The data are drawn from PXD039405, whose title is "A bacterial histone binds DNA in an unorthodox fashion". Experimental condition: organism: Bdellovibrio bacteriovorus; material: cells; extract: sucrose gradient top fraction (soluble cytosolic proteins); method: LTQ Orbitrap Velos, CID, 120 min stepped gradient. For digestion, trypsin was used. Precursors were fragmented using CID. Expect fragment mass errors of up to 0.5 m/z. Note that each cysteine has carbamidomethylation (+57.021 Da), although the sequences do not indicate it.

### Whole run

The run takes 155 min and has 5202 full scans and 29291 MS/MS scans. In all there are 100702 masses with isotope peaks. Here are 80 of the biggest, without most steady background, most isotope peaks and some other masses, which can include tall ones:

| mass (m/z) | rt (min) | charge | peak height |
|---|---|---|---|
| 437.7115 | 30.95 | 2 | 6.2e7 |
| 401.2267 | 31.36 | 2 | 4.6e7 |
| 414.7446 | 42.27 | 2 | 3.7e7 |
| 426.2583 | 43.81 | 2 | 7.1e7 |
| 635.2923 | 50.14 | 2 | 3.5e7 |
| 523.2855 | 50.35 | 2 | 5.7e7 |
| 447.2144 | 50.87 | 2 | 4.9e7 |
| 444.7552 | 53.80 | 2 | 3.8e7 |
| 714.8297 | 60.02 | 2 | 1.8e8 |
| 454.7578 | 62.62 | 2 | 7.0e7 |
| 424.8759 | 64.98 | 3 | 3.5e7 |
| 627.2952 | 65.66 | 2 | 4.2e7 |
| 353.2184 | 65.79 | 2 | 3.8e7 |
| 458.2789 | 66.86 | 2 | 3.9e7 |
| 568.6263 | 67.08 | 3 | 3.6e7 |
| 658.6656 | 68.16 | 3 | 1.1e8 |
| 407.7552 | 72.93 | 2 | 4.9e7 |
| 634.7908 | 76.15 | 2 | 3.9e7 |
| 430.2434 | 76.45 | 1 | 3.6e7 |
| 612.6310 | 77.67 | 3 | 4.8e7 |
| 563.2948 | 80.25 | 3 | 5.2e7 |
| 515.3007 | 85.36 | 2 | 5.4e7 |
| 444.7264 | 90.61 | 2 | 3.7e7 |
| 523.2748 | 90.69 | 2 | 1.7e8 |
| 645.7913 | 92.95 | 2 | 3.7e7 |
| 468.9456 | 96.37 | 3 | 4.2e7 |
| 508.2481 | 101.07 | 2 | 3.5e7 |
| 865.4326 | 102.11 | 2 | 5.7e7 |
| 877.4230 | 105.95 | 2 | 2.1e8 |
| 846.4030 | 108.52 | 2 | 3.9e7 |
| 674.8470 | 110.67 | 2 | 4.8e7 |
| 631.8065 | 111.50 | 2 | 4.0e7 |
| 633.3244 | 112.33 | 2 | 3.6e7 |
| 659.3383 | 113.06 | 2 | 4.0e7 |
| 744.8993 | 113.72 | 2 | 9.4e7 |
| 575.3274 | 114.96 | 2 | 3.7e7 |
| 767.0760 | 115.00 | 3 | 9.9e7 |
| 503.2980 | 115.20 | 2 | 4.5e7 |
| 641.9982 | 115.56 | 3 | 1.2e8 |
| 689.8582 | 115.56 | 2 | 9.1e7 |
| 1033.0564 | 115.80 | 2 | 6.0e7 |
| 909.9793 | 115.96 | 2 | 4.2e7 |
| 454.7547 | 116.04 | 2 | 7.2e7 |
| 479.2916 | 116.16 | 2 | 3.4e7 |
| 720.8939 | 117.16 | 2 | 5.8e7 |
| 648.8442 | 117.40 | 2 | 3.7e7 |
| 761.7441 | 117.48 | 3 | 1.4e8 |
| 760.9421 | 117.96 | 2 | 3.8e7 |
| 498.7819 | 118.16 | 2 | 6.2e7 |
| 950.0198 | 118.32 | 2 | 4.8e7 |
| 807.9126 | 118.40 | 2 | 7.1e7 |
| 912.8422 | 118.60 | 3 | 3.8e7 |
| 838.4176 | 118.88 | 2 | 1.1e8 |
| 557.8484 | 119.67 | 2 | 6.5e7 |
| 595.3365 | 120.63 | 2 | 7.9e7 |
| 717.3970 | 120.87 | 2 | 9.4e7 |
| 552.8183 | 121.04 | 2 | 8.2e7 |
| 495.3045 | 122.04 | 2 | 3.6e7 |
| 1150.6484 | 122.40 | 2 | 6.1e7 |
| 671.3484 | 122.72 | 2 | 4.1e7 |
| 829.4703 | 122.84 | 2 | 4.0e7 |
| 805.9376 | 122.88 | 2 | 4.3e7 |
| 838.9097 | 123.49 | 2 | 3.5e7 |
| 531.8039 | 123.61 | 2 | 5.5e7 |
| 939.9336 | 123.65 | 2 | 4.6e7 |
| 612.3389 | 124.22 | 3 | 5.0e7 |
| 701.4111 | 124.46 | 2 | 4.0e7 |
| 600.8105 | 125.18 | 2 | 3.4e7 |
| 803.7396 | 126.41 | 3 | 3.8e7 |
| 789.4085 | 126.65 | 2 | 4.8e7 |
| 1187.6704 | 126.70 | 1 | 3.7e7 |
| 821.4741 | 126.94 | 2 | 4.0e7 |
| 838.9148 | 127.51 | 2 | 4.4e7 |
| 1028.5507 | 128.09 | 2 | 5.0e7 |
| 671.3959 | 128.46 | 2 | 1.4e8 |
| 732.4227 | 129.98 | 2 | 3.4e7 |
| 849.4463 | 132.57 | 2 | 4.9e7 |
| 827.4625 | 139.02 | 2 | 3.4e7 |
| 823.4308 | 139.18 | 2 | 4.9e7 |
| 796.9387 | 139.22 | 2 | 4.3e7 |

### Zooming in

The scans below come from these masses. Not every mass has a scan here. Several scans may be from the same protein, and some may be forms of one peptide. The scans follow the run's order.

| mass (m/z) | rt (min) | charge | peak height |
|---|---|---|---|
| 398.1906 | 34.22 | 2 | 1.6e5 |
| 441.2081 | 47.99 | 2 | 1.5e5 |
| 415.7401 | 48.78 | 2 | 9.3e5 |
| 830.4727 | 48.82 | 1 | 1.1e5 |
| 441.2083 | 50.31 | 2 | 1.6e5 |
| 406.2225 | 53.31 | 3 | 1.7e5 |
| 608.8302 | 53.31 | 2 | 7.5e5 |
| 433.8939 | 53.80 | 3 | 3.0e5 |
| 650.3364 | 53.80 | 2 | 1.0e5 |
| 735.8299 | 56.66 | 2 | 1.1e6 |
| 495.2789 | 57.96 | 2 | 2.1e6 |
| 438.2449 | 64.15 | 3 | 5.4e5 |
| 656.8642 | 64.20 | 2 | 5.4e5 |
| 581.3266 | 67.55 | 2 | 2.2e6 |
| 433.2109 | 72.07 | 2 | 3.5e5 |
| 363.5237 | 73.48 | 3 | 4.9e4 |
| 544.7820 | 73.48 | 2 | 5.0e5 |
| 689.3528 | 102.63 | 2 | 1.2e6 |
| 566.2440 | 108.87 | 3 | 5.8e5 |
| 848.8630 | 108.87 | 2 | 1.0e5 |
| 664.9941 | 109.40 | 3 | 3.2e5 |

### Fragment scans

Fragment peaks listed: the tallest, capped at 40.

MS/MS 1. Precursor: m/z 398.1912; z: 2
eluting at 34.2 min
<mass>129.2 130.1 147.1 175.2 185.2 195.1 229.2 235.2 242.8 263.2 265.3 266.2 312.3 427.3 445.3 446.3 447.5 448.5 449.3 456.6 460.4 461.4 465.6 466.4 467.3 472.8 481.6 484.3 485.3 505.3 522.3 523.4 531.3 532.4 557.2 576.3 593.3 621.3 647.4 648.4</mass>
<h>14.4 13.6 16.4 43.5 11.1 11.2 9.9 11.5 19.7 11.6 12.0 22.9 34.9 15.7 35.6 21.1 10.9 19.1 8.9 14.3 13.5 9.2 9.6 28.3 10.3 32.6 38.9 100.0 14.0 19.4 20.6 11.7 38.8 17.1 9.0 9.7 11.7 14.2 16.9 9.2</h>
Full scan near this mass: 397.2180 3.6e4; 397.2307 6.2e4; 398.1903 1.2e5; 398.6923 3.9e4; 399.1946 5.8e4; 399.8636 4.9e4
Hits:
* [Gln->pyro-Glu]-QSLDGHR (0.45)
Fragment assignments: 175.2 [y1] | 484.3 [y4] | 242.8 [y4++] | 427.3 [b4] | 621.3 [b6] | 312.3 [y2 or b3] | 485.3 [y4 isotope]

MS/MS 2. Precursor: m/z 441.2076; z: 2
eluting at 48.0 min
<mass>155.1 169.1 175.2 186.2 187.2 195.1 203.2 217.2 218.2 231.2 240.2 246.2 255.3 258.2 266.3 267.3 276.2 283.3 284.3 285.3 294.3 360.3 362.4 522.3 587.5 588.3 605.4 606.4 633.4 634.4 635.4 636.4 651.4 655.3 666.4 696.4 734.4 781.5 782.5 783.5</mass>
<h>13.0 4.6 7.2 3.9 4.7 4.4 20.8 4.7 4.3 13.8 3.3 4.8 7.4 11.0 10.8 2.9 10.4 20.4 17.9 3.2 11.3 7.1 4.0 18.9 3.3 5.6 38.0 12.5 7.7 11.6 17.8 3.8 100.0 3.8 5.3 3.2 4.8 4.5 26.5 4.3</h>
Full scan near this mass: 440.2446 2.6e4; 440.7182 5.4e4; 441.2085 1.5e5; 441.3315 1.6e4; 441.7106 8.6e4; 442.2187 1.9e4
Hits:
* VMELDM[Oxidation]K (0.99)
Fragment assignments: 294.3 [y2] | 522.3 [y4] | 651.4 [y5] | 782.5 [y6] | 231.2 [b2] | 360.3 [b3] | 588.3 [b5] | 276.2 [y2-H2O] | 633.4 [y5-H2O] | 634.4 [y5-NH3] | 203.2 [a2] | 783.5 [y6 isotope]

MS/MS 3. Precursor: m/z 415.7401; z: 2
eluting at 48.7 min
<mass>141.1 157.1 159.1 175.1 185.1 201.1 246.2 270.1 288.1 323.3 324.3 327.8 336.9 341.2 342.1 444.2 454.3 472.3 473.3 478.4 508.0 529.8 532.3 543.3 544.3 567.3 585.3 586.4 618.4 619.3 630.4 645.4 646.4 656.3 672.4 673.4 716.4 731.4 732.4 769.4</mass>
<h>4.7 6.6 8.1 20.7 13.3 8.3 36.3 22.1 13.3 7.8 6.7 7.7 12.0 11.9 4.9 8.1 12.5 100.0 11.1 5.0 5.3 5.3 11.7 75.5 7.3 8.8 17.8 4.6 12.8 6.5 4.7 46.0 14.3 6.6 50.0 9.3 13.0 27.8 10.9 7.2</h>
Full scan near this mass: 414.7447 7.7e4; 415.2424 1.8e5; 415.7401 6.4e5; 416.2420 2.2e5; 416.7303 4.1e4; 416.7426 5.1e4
Hits:
* ASEALLAR (0.99)
Fragment assignments: 175.1 [y1] | 246.2 [y2] | 472.3 [y4] | 543.3 [y5] | 672.4 [y6] | 336.9 [y6++] | 159.1 [b2] | 288.1 [b3] | 585.3 [b6] | 656.3 [b7] | 157.1 [y1-H2O] | 327.8 [y6-H2O++] | 141.1 [b2-H2O] | 270.1 [b3-H2O] | 454.3 [b5-H2O] | 567.3 [b6-H2O] | 444.2 [a5] | 341.2 [y3-H2O or b4-H2O] | 473.3 [y4 isotope] | 544.3 [y5 isotope] | 586.4 [b6 isotope] | 673.4 [y6 isotope]

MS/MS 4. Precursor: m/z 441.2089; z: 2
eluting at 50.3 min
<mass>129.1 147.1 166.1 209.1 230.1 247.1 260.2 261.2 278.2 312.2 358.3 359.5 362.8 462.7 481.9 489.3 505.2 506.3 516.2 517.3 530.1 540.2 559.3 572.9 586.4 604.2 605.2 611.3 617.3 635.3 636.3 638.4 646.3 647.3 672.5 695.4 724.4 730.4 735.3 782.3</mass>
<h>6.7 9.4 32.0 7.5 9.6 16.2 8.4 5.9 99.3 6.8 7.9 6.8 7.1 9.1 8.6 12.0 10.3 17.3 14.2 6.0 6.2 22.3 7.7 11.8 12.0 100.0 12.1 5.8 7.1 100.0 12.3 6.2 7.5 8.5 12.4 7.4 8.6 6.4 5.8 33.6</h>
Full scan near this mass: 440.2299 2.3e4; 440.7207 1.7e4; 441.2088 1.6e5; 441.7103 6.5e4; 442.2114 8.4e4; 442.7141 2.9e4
Hits:
* VM[Oxidation]ELDMK (0.99)
Fragment assignments: 147.1 [y1] | 278.2 [y2] | 506.3 [y4] | 635.3 [y5] | 782.3 [y6] | 247.1 [b2] | 489.3 [b4] | 604.2 [b5] | 735.3 [b6] | 129.1 [y1-H2O] | 260.2 [y2-H2O] | 617.3 [y5-H2O] | 230.1 [b2-NH3] | 605.2 [b5 isotope] | 636.3 [y5 isotope]

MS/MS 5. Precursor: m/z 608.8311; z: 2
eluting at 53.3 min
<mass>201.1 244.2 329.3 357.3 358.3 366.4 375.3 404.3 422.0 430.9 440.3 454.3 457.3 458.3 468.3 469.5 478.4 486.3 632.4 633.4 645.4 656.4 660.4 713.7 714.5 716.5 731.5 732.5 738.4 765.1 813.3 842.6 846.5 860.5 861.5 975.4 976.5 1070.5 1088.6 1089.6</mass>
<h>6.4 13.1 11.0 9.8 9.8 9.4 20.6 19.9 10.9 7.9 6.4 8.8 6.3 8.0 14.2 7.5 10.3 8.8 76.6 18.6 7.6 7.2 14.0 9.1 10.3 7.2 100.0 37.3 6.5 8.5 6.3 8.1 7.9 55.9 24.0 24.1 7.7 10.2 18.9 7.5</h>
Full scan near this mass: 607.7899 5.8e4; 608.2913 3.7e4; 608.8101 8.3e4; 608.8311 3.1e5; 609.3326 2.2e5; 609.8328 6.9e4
Hits:
* GADLEVEVTRK (0.99)
Fragment assignments: 404.3 [y3] | 632.4 [y5] | 731.5 [y6] | 366.4 [y6++] | 860.5 [y7] | 430.9 [y7++] | 1088.6 [y9] | 244.2 [b3] | 357.3 [b4] | 813.3 [b8] | 1070.5 [b10] | 842.6 [y7-H2O] | 422.0 [y7-H2O++] | 478.4 [y8-H2O++] | 468.3 [b5-H2O] | 329.3 [a4] | 458.3 [a5] | 486.3 [b5 or y4-NH3] | 714.5 [b7 or y6-NH3] | 633.4 [y5 isotope] | 732.5 [y6 isotope] | 861.5 [y7 isotope] | 1089.6 [y9 isotope]

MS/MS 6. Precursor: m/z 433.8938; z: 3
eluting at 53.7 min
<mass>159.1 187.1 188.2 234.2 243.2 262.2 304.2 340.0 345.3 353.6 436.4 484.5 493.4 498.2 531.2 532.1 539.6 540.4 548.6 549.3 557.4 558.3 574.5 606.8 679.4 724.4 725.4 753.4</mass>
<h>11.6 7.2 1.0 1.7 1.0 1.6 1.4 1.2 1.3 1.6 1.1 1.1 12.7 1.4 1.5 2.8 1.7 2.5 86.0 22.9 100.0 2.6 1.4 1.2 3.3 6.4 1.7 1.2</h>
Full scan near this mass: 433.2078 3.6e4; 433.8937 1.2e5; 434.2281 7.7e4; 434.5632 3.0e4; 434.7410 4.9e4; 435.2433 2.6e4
Hits:
* SVQNFPEHITK (0.99)
Fragment assignments: 724.4 [y6] | 493.4 [y8++] | 557.4 [y9++] | 187.1 [b2] | 159.1 [a2] | 725.4 [y6 isotope]

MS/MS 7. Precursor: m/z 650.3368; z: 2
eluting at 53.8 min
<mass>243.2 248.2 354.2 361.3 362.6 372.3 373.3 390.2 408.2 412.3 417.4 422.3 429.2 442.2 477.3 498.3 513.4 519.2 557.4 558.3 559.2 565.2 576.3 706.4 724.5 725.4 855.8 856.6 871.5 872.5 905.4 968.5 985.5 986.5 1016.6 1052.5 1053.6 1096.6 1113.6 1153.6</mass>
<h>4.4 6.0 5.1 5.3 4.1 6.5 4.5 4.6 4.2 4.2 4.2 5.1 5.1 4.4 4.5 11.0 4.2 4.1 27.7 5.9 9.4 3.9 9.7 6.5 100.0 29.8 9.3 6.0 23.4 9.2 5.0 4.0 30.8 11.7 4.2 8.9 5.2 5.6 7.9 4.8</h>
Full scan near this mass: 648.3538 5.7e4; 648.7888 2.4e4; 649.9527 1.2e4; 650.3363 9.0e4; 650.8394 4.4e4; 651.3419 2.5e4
Hits:
* SVQNFPEHITK (0.99)
Fragment assignments: 248.2 [y2] | 361.3 [y3] | 498.3 [y4] | 724.5 [y6] | 871.5 [y7] | 985.5 [y8] | 1113.6 [y9] | 557.4 [y9++] | 429.2 [b4] | 576.3 [b5] | 1052.5 [b9] | 1153.6 [b10] | 706.4 [y6-H2O] | 968.5 [y8-NH3] | 1096.6 [y9-NH3] | 412.3 [b4-NH3] | 559.2 [b5-NH3] | 725.4 [y6 isotope] | 872.5 [y7 isotope] | 986.5 [y8 isotope] | 1053.6 [b9 isotope]

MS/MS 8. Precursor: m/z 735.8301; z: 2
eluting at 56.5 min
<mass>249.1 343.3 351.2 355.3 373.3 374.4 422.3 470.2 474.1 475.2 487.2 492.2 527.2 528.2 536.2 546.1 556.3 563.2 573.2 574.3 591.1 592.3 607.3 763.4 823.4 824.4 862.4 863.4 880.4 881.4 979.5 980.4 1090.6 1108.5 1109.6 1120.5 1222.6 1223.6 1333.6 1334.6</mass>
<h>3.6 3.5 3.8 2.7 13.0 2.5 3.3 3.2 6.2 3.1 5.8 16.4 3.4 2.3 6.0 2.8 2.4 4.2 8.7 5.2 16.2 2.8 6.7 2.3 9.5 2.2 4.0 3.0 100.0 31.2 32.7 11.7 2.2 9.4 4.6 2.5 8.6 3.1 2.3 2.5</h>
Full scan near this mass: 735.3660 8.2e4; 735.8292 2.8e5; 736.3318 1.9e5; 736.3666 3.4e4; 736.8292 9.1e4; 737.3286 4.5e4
Hits:
* M[Oxidation]TNEVGDTANAGFK (0.99)
Fragment assignments: 351.2 [y3] | 422.3 [y4] | 536.2 [y5] | 607.3 [y6] | 823.4 [y8] | 880.4 [y9] | 979.5 [y10] | 1108.5 [y11] | 1222.6 [y12] | 249.1 [b2] | 492.2 [b4] | 591.1 [b5] | 763.4 [b7] | 1120.5 [b11] | 862.4 [y9-H2O] | 1090.6 [y11-H2O] | 474.1 [b4-H2O] | 573.2 [b5-H2O] | 563.2 [a5] | 592.3 [b5 isotope] | 824.4 [y8 isotope] | 881.4 [y9 isotope] | 980.4 [y10 isotope] | 1109.6 [y11 isotope] | 1223.6 [y12 isotope]

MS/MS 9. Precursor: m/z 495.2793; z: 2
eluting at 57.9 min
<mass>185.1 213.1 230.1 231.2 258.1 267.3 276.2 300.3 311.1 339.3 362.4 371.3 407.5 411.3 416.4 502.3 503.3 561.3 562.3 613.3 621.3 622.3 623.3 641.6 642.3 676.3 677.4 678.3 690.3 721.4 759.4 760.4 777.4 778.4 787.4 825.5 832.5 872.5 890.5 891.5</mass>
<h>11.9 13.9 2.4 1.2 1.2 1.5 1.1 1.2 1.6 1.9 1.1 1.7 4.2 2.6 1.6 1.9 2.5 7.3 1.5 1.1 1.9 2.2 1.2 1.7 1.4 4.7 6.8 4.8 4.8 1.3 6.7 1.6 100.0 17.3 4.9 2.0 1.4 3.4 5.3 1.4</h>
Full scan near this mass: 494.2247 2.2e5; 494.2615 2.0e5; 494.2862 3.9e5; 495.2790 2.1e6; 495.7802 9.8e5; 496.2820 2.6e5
Hits:
* VLSETALEK (0.99)
Fragment assignments: 276.2 [y2] | 561.3 [y5] | 690.3 [y6] | 777.4 [y7] | 890.5 [y8] | 213.1 [b2] | 759.4 [y7-H2O] | 872.5 [y8-H2O] | 411.3 [b4-H2O] | 825.5 [b8-H2O] | 185.1 [a2] | 562.3 [y5 isotope] | 778.4 [y7 isotope] | 891.5 [y8 isotope]

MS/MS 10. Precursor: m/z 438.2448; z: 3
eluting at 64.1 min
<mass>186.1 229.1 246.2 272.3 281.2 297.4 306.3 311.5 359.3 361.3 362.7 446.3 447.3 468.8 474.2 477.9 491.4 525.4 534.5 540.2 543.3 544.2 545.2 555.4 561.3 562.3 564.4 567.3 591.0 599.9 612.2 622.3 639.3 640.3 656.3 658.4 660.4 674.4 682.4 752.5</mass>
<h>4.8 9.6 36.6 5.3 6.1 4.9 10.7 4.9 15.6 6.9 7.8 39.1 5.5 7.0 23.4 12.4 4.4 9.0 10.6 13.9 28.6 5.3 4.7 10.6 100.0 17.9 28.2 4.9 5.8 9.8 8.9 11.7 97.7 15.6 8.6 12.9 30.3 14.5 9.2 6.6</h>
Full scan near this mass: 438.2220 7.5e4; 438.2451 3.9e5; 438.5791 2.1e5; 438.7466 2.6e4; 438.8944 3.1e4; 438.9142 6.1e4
Hits:
* NAKPEVLDSIAR (0.99)
Fragment assignments: 246.2 [y2] | 359.3 [y3] | 446.3 [y4] | 561.3 [y5] | 281.2 [y5++] | 674.4 [y6] | 564.4 [y10++] | 599.9 [y11++] | 186.1 [b2] | 540.2 [b5] | 639.3 [b6] | 752.5 [b7] | 477.9 [b9++] | 534.5 [b10++] | 229.1 [y2-NH3] | 543.3 [y5-H2O] | 656.3 [y6-H2O] | 491.4 [y9-H2O++] | 555.4 [y10-H2O++] | 622.3 [b6-NH3] | 468.8 [b9-H2O++] | 525.4 [b10-H2O++] | 447.3 [y4 isotope] | 562.3 [y5 isotope] | 640.3 [b6 isotope]

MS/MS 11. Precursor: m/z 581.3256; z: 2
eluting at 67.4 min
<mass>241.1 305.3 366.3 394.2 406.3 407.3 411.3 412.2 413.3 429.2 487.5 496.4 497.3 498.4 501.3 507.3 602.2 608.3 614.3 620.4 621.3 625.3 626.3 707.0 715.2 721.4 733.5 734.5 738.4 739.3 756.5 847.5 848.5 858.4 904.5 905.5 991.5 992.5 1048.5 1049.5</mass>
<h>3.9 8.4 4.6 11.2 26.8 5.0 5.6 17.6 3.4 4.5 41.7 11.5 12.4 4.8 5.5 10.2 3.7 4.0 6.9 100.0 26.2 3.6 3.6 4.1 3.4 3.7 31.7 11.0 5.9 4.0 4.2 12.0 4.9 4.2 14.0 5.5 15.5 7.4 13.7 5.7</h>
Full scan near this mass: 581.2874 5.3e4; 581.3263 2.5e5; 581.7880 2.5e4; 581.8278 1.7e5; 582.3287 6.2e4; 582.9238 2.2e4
Hits:
* LGSGNITITGTK (0.99)
Fragment assignments: 305.3 [y3] | 406.3 [y4] | 620.4 [y6] | 733.5 [y7] | 847.5 [y8] | 904.5 [y9] | 991.5 [y10] | 496.4 [y10++] | 1048.5 [y11] | 429.2 [b5] | 756.5 [b8] | 501.3 [y5-H2O] | 487.5 [y10-H2O++] | 241.1 [b3-NH3] | 411.3 [b5-H2O] | 412.2 [b5-NH3] | 625.3 [b7-H2O] | 738.4 [b8-H2O] | 407.3 [y4 isotope] | 413.3 [b5-NH3 isotope] | 621.3 [y6 isotope] | 734.5 [y7 isotope] | 848.5 [y8 isotope] | 905.5 [y9 isotope] | 992.5 [y10 isotope] | 1049.5 [y11 isotope]

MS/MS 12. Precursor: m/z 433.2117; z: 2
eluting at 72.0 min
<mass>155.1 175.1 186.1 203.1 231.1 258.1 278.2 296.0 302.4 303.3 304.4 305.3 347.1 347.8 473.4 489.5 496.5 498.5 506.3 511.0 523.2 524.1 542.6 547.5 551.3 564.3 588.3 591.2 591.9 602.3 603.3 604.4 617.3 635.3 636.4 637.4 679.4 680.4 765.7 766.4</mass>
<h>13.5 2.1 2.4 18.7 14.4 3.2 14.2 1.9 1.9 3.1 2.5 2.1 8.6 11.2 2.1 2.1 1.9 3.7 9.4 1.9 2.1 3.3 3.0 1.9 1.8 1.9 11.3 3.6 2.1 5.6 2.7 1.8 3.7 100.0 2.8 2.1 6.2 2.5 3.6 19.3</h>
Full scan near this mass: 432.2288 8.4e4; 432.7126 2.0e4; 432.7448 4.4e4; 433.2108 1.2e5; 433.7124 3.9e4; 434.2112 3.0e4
Against scan 2, the neutral mass is about 15.99 Da lighter. Recurring here: scan 2's b2 and b5. Moved by the same mass: scan 2's y2 to 278.2, y4 to 506.3, y5 to 635.3, y6 to 766.4.
Hits:
* VMELDMK (0.99)
Fragment assignments: 278.2 [y2] | 506.3 [y4] | 635.3 [y5] | 766.4 [y6] | 231.1 [b2] | 473.4 [b4] | 588.3 [b5] | 617.3 [y5-H2O] | 203.1 [a2] | 636.4 [y5 isotope]

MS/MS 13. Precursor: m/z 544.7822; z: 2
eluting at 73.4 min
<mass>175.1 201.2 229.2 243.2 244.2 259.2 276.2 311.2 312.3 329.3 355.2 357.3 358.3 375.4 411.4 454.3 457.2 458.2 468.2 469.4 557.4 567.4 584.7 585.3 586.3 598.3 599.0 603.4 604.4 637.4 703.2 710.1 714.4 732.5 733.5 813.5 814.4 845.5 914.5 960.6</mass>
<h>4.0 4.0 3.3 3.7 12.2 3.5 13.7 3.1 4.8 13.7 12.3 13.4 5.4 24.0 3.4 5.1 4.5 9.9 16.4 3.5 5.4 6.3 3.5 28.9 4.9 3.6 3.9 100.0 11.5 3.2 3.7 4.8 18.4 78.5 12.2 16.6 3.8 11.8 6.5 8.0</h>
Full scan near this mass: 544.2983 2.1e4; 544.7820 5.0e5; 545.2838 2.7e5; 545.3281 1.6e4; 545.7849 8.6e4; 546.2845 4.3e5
Relative to scan 5, the neutral mass is about 128.10 Da lighter. The peaks in common include that scan's b3 and b8. Shifted by that mass: scan 5's y3 to 276.2 (y2 here), y6 to 603.4 (y5 here), y7 to 732.5 (y6 here), y9 to 960.6 (y8 here).
Hits:
* GADLEVEVTR (0.99)
Fragment assignments: 175.1 [y1] | 276.2 [y2] | 375.4 [y3] | 603.4 [y5] | 732.5 [y6] | 845.5 [y7] | 960.6 [y8] | 244.2 [b3] | 585.3 [b6] | 714.4 [b7] | 813.5 [b8] | 914.5 [b9] | 259.2 [y2-NH3] | 468.2 [b5-H2O] | 567.4 [b6-H2O] | 329.3 [a4] | 557.4 [a6] | 357.3 [b4 or y3-H2O] | 469.4 [b5-H2O isotope] | 604.4 [y5 isotope] | 733.5 [y6 isotope] | 814.4 [b8 isotope]

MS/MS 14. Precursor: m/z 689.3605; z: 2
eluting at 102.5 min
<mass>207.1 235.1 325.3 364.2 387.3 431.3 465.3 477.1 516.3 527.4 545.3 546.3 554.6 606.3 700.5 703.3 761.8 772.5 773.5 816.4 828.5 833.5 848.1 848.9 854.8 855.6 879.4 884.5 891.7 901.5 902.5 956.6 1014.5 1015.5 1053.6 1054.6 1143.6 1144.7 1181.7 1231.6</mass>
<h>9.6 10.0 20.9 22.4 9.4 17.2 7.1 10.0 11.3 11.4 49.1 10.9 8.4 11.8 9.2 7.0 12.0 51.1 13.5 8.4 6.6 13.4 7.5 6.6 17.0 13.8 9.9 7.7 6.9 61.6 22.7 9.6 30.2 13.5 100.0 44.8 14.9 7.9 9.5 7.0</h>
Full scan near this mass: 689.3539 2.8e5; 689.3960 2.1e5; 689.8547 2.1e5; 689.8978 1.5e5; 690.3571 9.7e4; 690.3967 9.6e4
Hits:
* SFEIENLNGNIK (0.99)
Fragment assignments: 431.3 [y4] | 545.3 [y5] | 772.5 [y7] | 901.5 [y8] | 1014.5 [y9] | 1143.6 [y10] | 235.1 [b2] | 364.2 [b3] | 477.1 [b4] | 606.3 [b5] | 833.5 [b7] | 1231.6 [b11] | 884.5 [y8-NH3] | 703.3 [b6-NH3] | 816.4 [b7-NH3] | 207.1 [a2] | 546.3 [y5 isotope] | 773.5 [y7 isotope] | 902.5 [y8 isotope] | 1015.5 [y9 isotope] | 1144.7 [y10 isotope]

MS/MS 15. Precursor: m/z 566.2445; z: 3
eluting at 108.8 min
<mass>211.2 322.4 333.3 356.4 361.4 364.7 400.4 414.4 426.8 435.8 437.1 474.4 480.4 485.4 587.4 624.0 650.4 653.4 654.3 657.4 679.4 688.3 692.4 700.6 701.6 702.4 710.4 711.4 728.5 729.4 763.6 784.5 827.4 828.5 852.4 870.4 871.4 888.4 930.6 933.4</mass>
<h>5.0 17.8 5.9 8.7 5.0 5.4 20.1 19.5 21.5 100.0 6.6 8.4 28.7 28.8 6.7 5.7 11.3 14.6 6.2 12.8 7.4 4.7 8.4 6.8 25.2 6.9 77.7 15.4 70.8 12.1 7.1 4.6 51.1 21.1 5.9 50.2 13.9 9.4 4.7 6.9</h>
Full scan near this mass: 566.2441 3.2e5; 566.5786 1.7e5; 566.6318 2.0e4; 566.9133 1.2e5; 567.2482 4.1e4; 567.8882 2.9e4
Hits:
* DAHFWAVCGDSEFR (0.99)
Fragment assignments: 322.4 [y2] | 653.4 [y5] | 710.4 [y6] | 870.4 [y7] | 435.8 [y7++] | 657.4 [b5] | 728.5 [b6] | 364.7 [b6++] | 827.4 [b7] | 414.4 [b7++] | 624.0 [b11++] | 688.3 [b12++] | 692.4 [y6-H2O] | 852.4 [y7-H2O] | 426.8 [y7-H2O++] | 485.4 [y8++ or b8-H2O++] | 654.3 [y5 isotope] | 711.4 [y6 isotope] | 729.4 [b6 isotope] | 828.5 [b7 isotope] | 871.4 [y7 isotope]

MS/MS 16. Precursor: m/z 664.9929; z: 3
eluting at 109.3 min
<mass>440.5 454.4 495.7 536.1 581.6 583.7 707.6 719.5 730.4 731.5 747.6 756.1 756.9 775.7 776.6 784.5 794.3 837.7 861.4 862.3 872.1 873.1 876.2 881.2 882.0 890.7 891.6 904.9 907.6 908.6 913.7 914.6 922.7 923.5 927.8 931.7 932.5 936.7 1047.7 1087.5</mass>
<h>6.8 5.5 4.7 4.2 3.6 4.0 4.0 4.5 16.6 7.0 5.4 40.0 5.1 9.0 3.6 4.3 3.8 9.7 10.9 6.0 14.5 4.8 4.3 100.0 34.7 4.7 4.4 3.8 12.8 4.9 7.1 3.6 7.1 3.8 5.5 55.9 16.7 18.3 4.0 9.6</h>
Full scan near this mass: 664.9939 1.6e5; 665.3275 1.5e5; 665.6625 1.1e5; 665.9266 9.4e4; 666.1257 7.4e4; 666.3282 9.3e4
Hits:
* MTSYPHTQWMLGQLTAK (0.99)
Fragment assignments: 730.4 [y7] | 861.4 [y8] | 1047.7 [y9] | 707.6 [y12++] | 756.1 [y13++] | 837.7 [y14++] | 881.2 [y15++] | 931.7 [y16++] | 872.1 [y15-H2O++] | 731.5 [y7 isotope] | 862.3 [y8 isotope]

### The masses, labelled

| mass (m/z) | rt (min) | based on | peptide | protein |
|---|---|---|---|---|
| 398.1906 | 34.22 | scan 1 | [Gln->pyro-Glu]-QSLDGHR (only a guess) | ace, if the peptide is right |
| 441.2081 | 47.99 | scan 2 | VMELDM[Oxidation]K | yvqG |
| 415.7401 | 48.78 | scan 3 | ASEALLAR | ace |
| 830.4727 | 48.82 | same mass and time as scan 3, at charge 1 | ASEALLAR | ace |
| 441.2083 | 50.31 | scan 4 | VM[Oxidation]ELDMK | yvqG |
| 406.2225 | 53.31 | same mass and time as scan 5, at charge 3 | GADLEVEVTRK | yvqG |
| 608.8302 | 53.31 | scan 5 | GADLEVEVTRK | yvqG |
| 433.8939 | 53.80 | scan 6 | SVQNFPEHITK | aroB |
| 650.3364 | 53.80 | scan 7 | SVQNFPEHITK | aroB |
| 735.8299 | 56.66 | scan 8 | M[Oxidation]TNEVGDTANAGFK | yvqG |
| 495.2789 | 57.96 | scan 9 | VLSETALEK | ace |
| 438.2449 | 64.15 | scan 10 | NAKPEVLDSIAR | ace |
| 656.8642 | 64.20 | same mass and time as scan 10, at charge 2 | NAKPEVLDSIAR | ace |
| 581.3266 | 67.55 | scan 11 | LGSGNITITGTK | yvqG |
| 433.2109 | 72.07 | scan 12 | VMELDMK | yvqG |
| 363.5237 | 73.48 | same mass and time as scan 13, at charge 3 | GADLEVEVTR | yvqG |
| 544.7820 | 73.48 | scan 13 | GADLEVEVTR | yvqG |
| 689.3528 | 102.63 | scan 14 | SFEIENLNGNIK | yvqG |
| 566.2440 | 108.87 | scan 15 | DAHFWAVCGDSEFR | ace |
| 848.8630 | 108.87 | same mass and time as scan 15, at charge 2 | DAHFWAVCGDSEFR | ace |
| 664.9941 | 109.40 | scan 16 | MTSYPHTQWMLGQLTAK | ace |

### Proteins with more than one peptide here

- Scans 2, 4, 5, 8, 11, 12, 13 and 14: 6 peptides of Putative membrane protein (yvqG, Q6MHB4). These scans cover residues 38-49, 79-89, 108-126 and 217-230 of its 246 residues.
- Scans 3, 9, 10, 15 and 16: 5 peptides of Pyruvate dehydrogenase E1 component (ace, Q6MQR6). These scans cover residues 8-19, 171-184, 446-462, 771-778 and 896-904 of its 938 residues. Scan 1 may belong here too.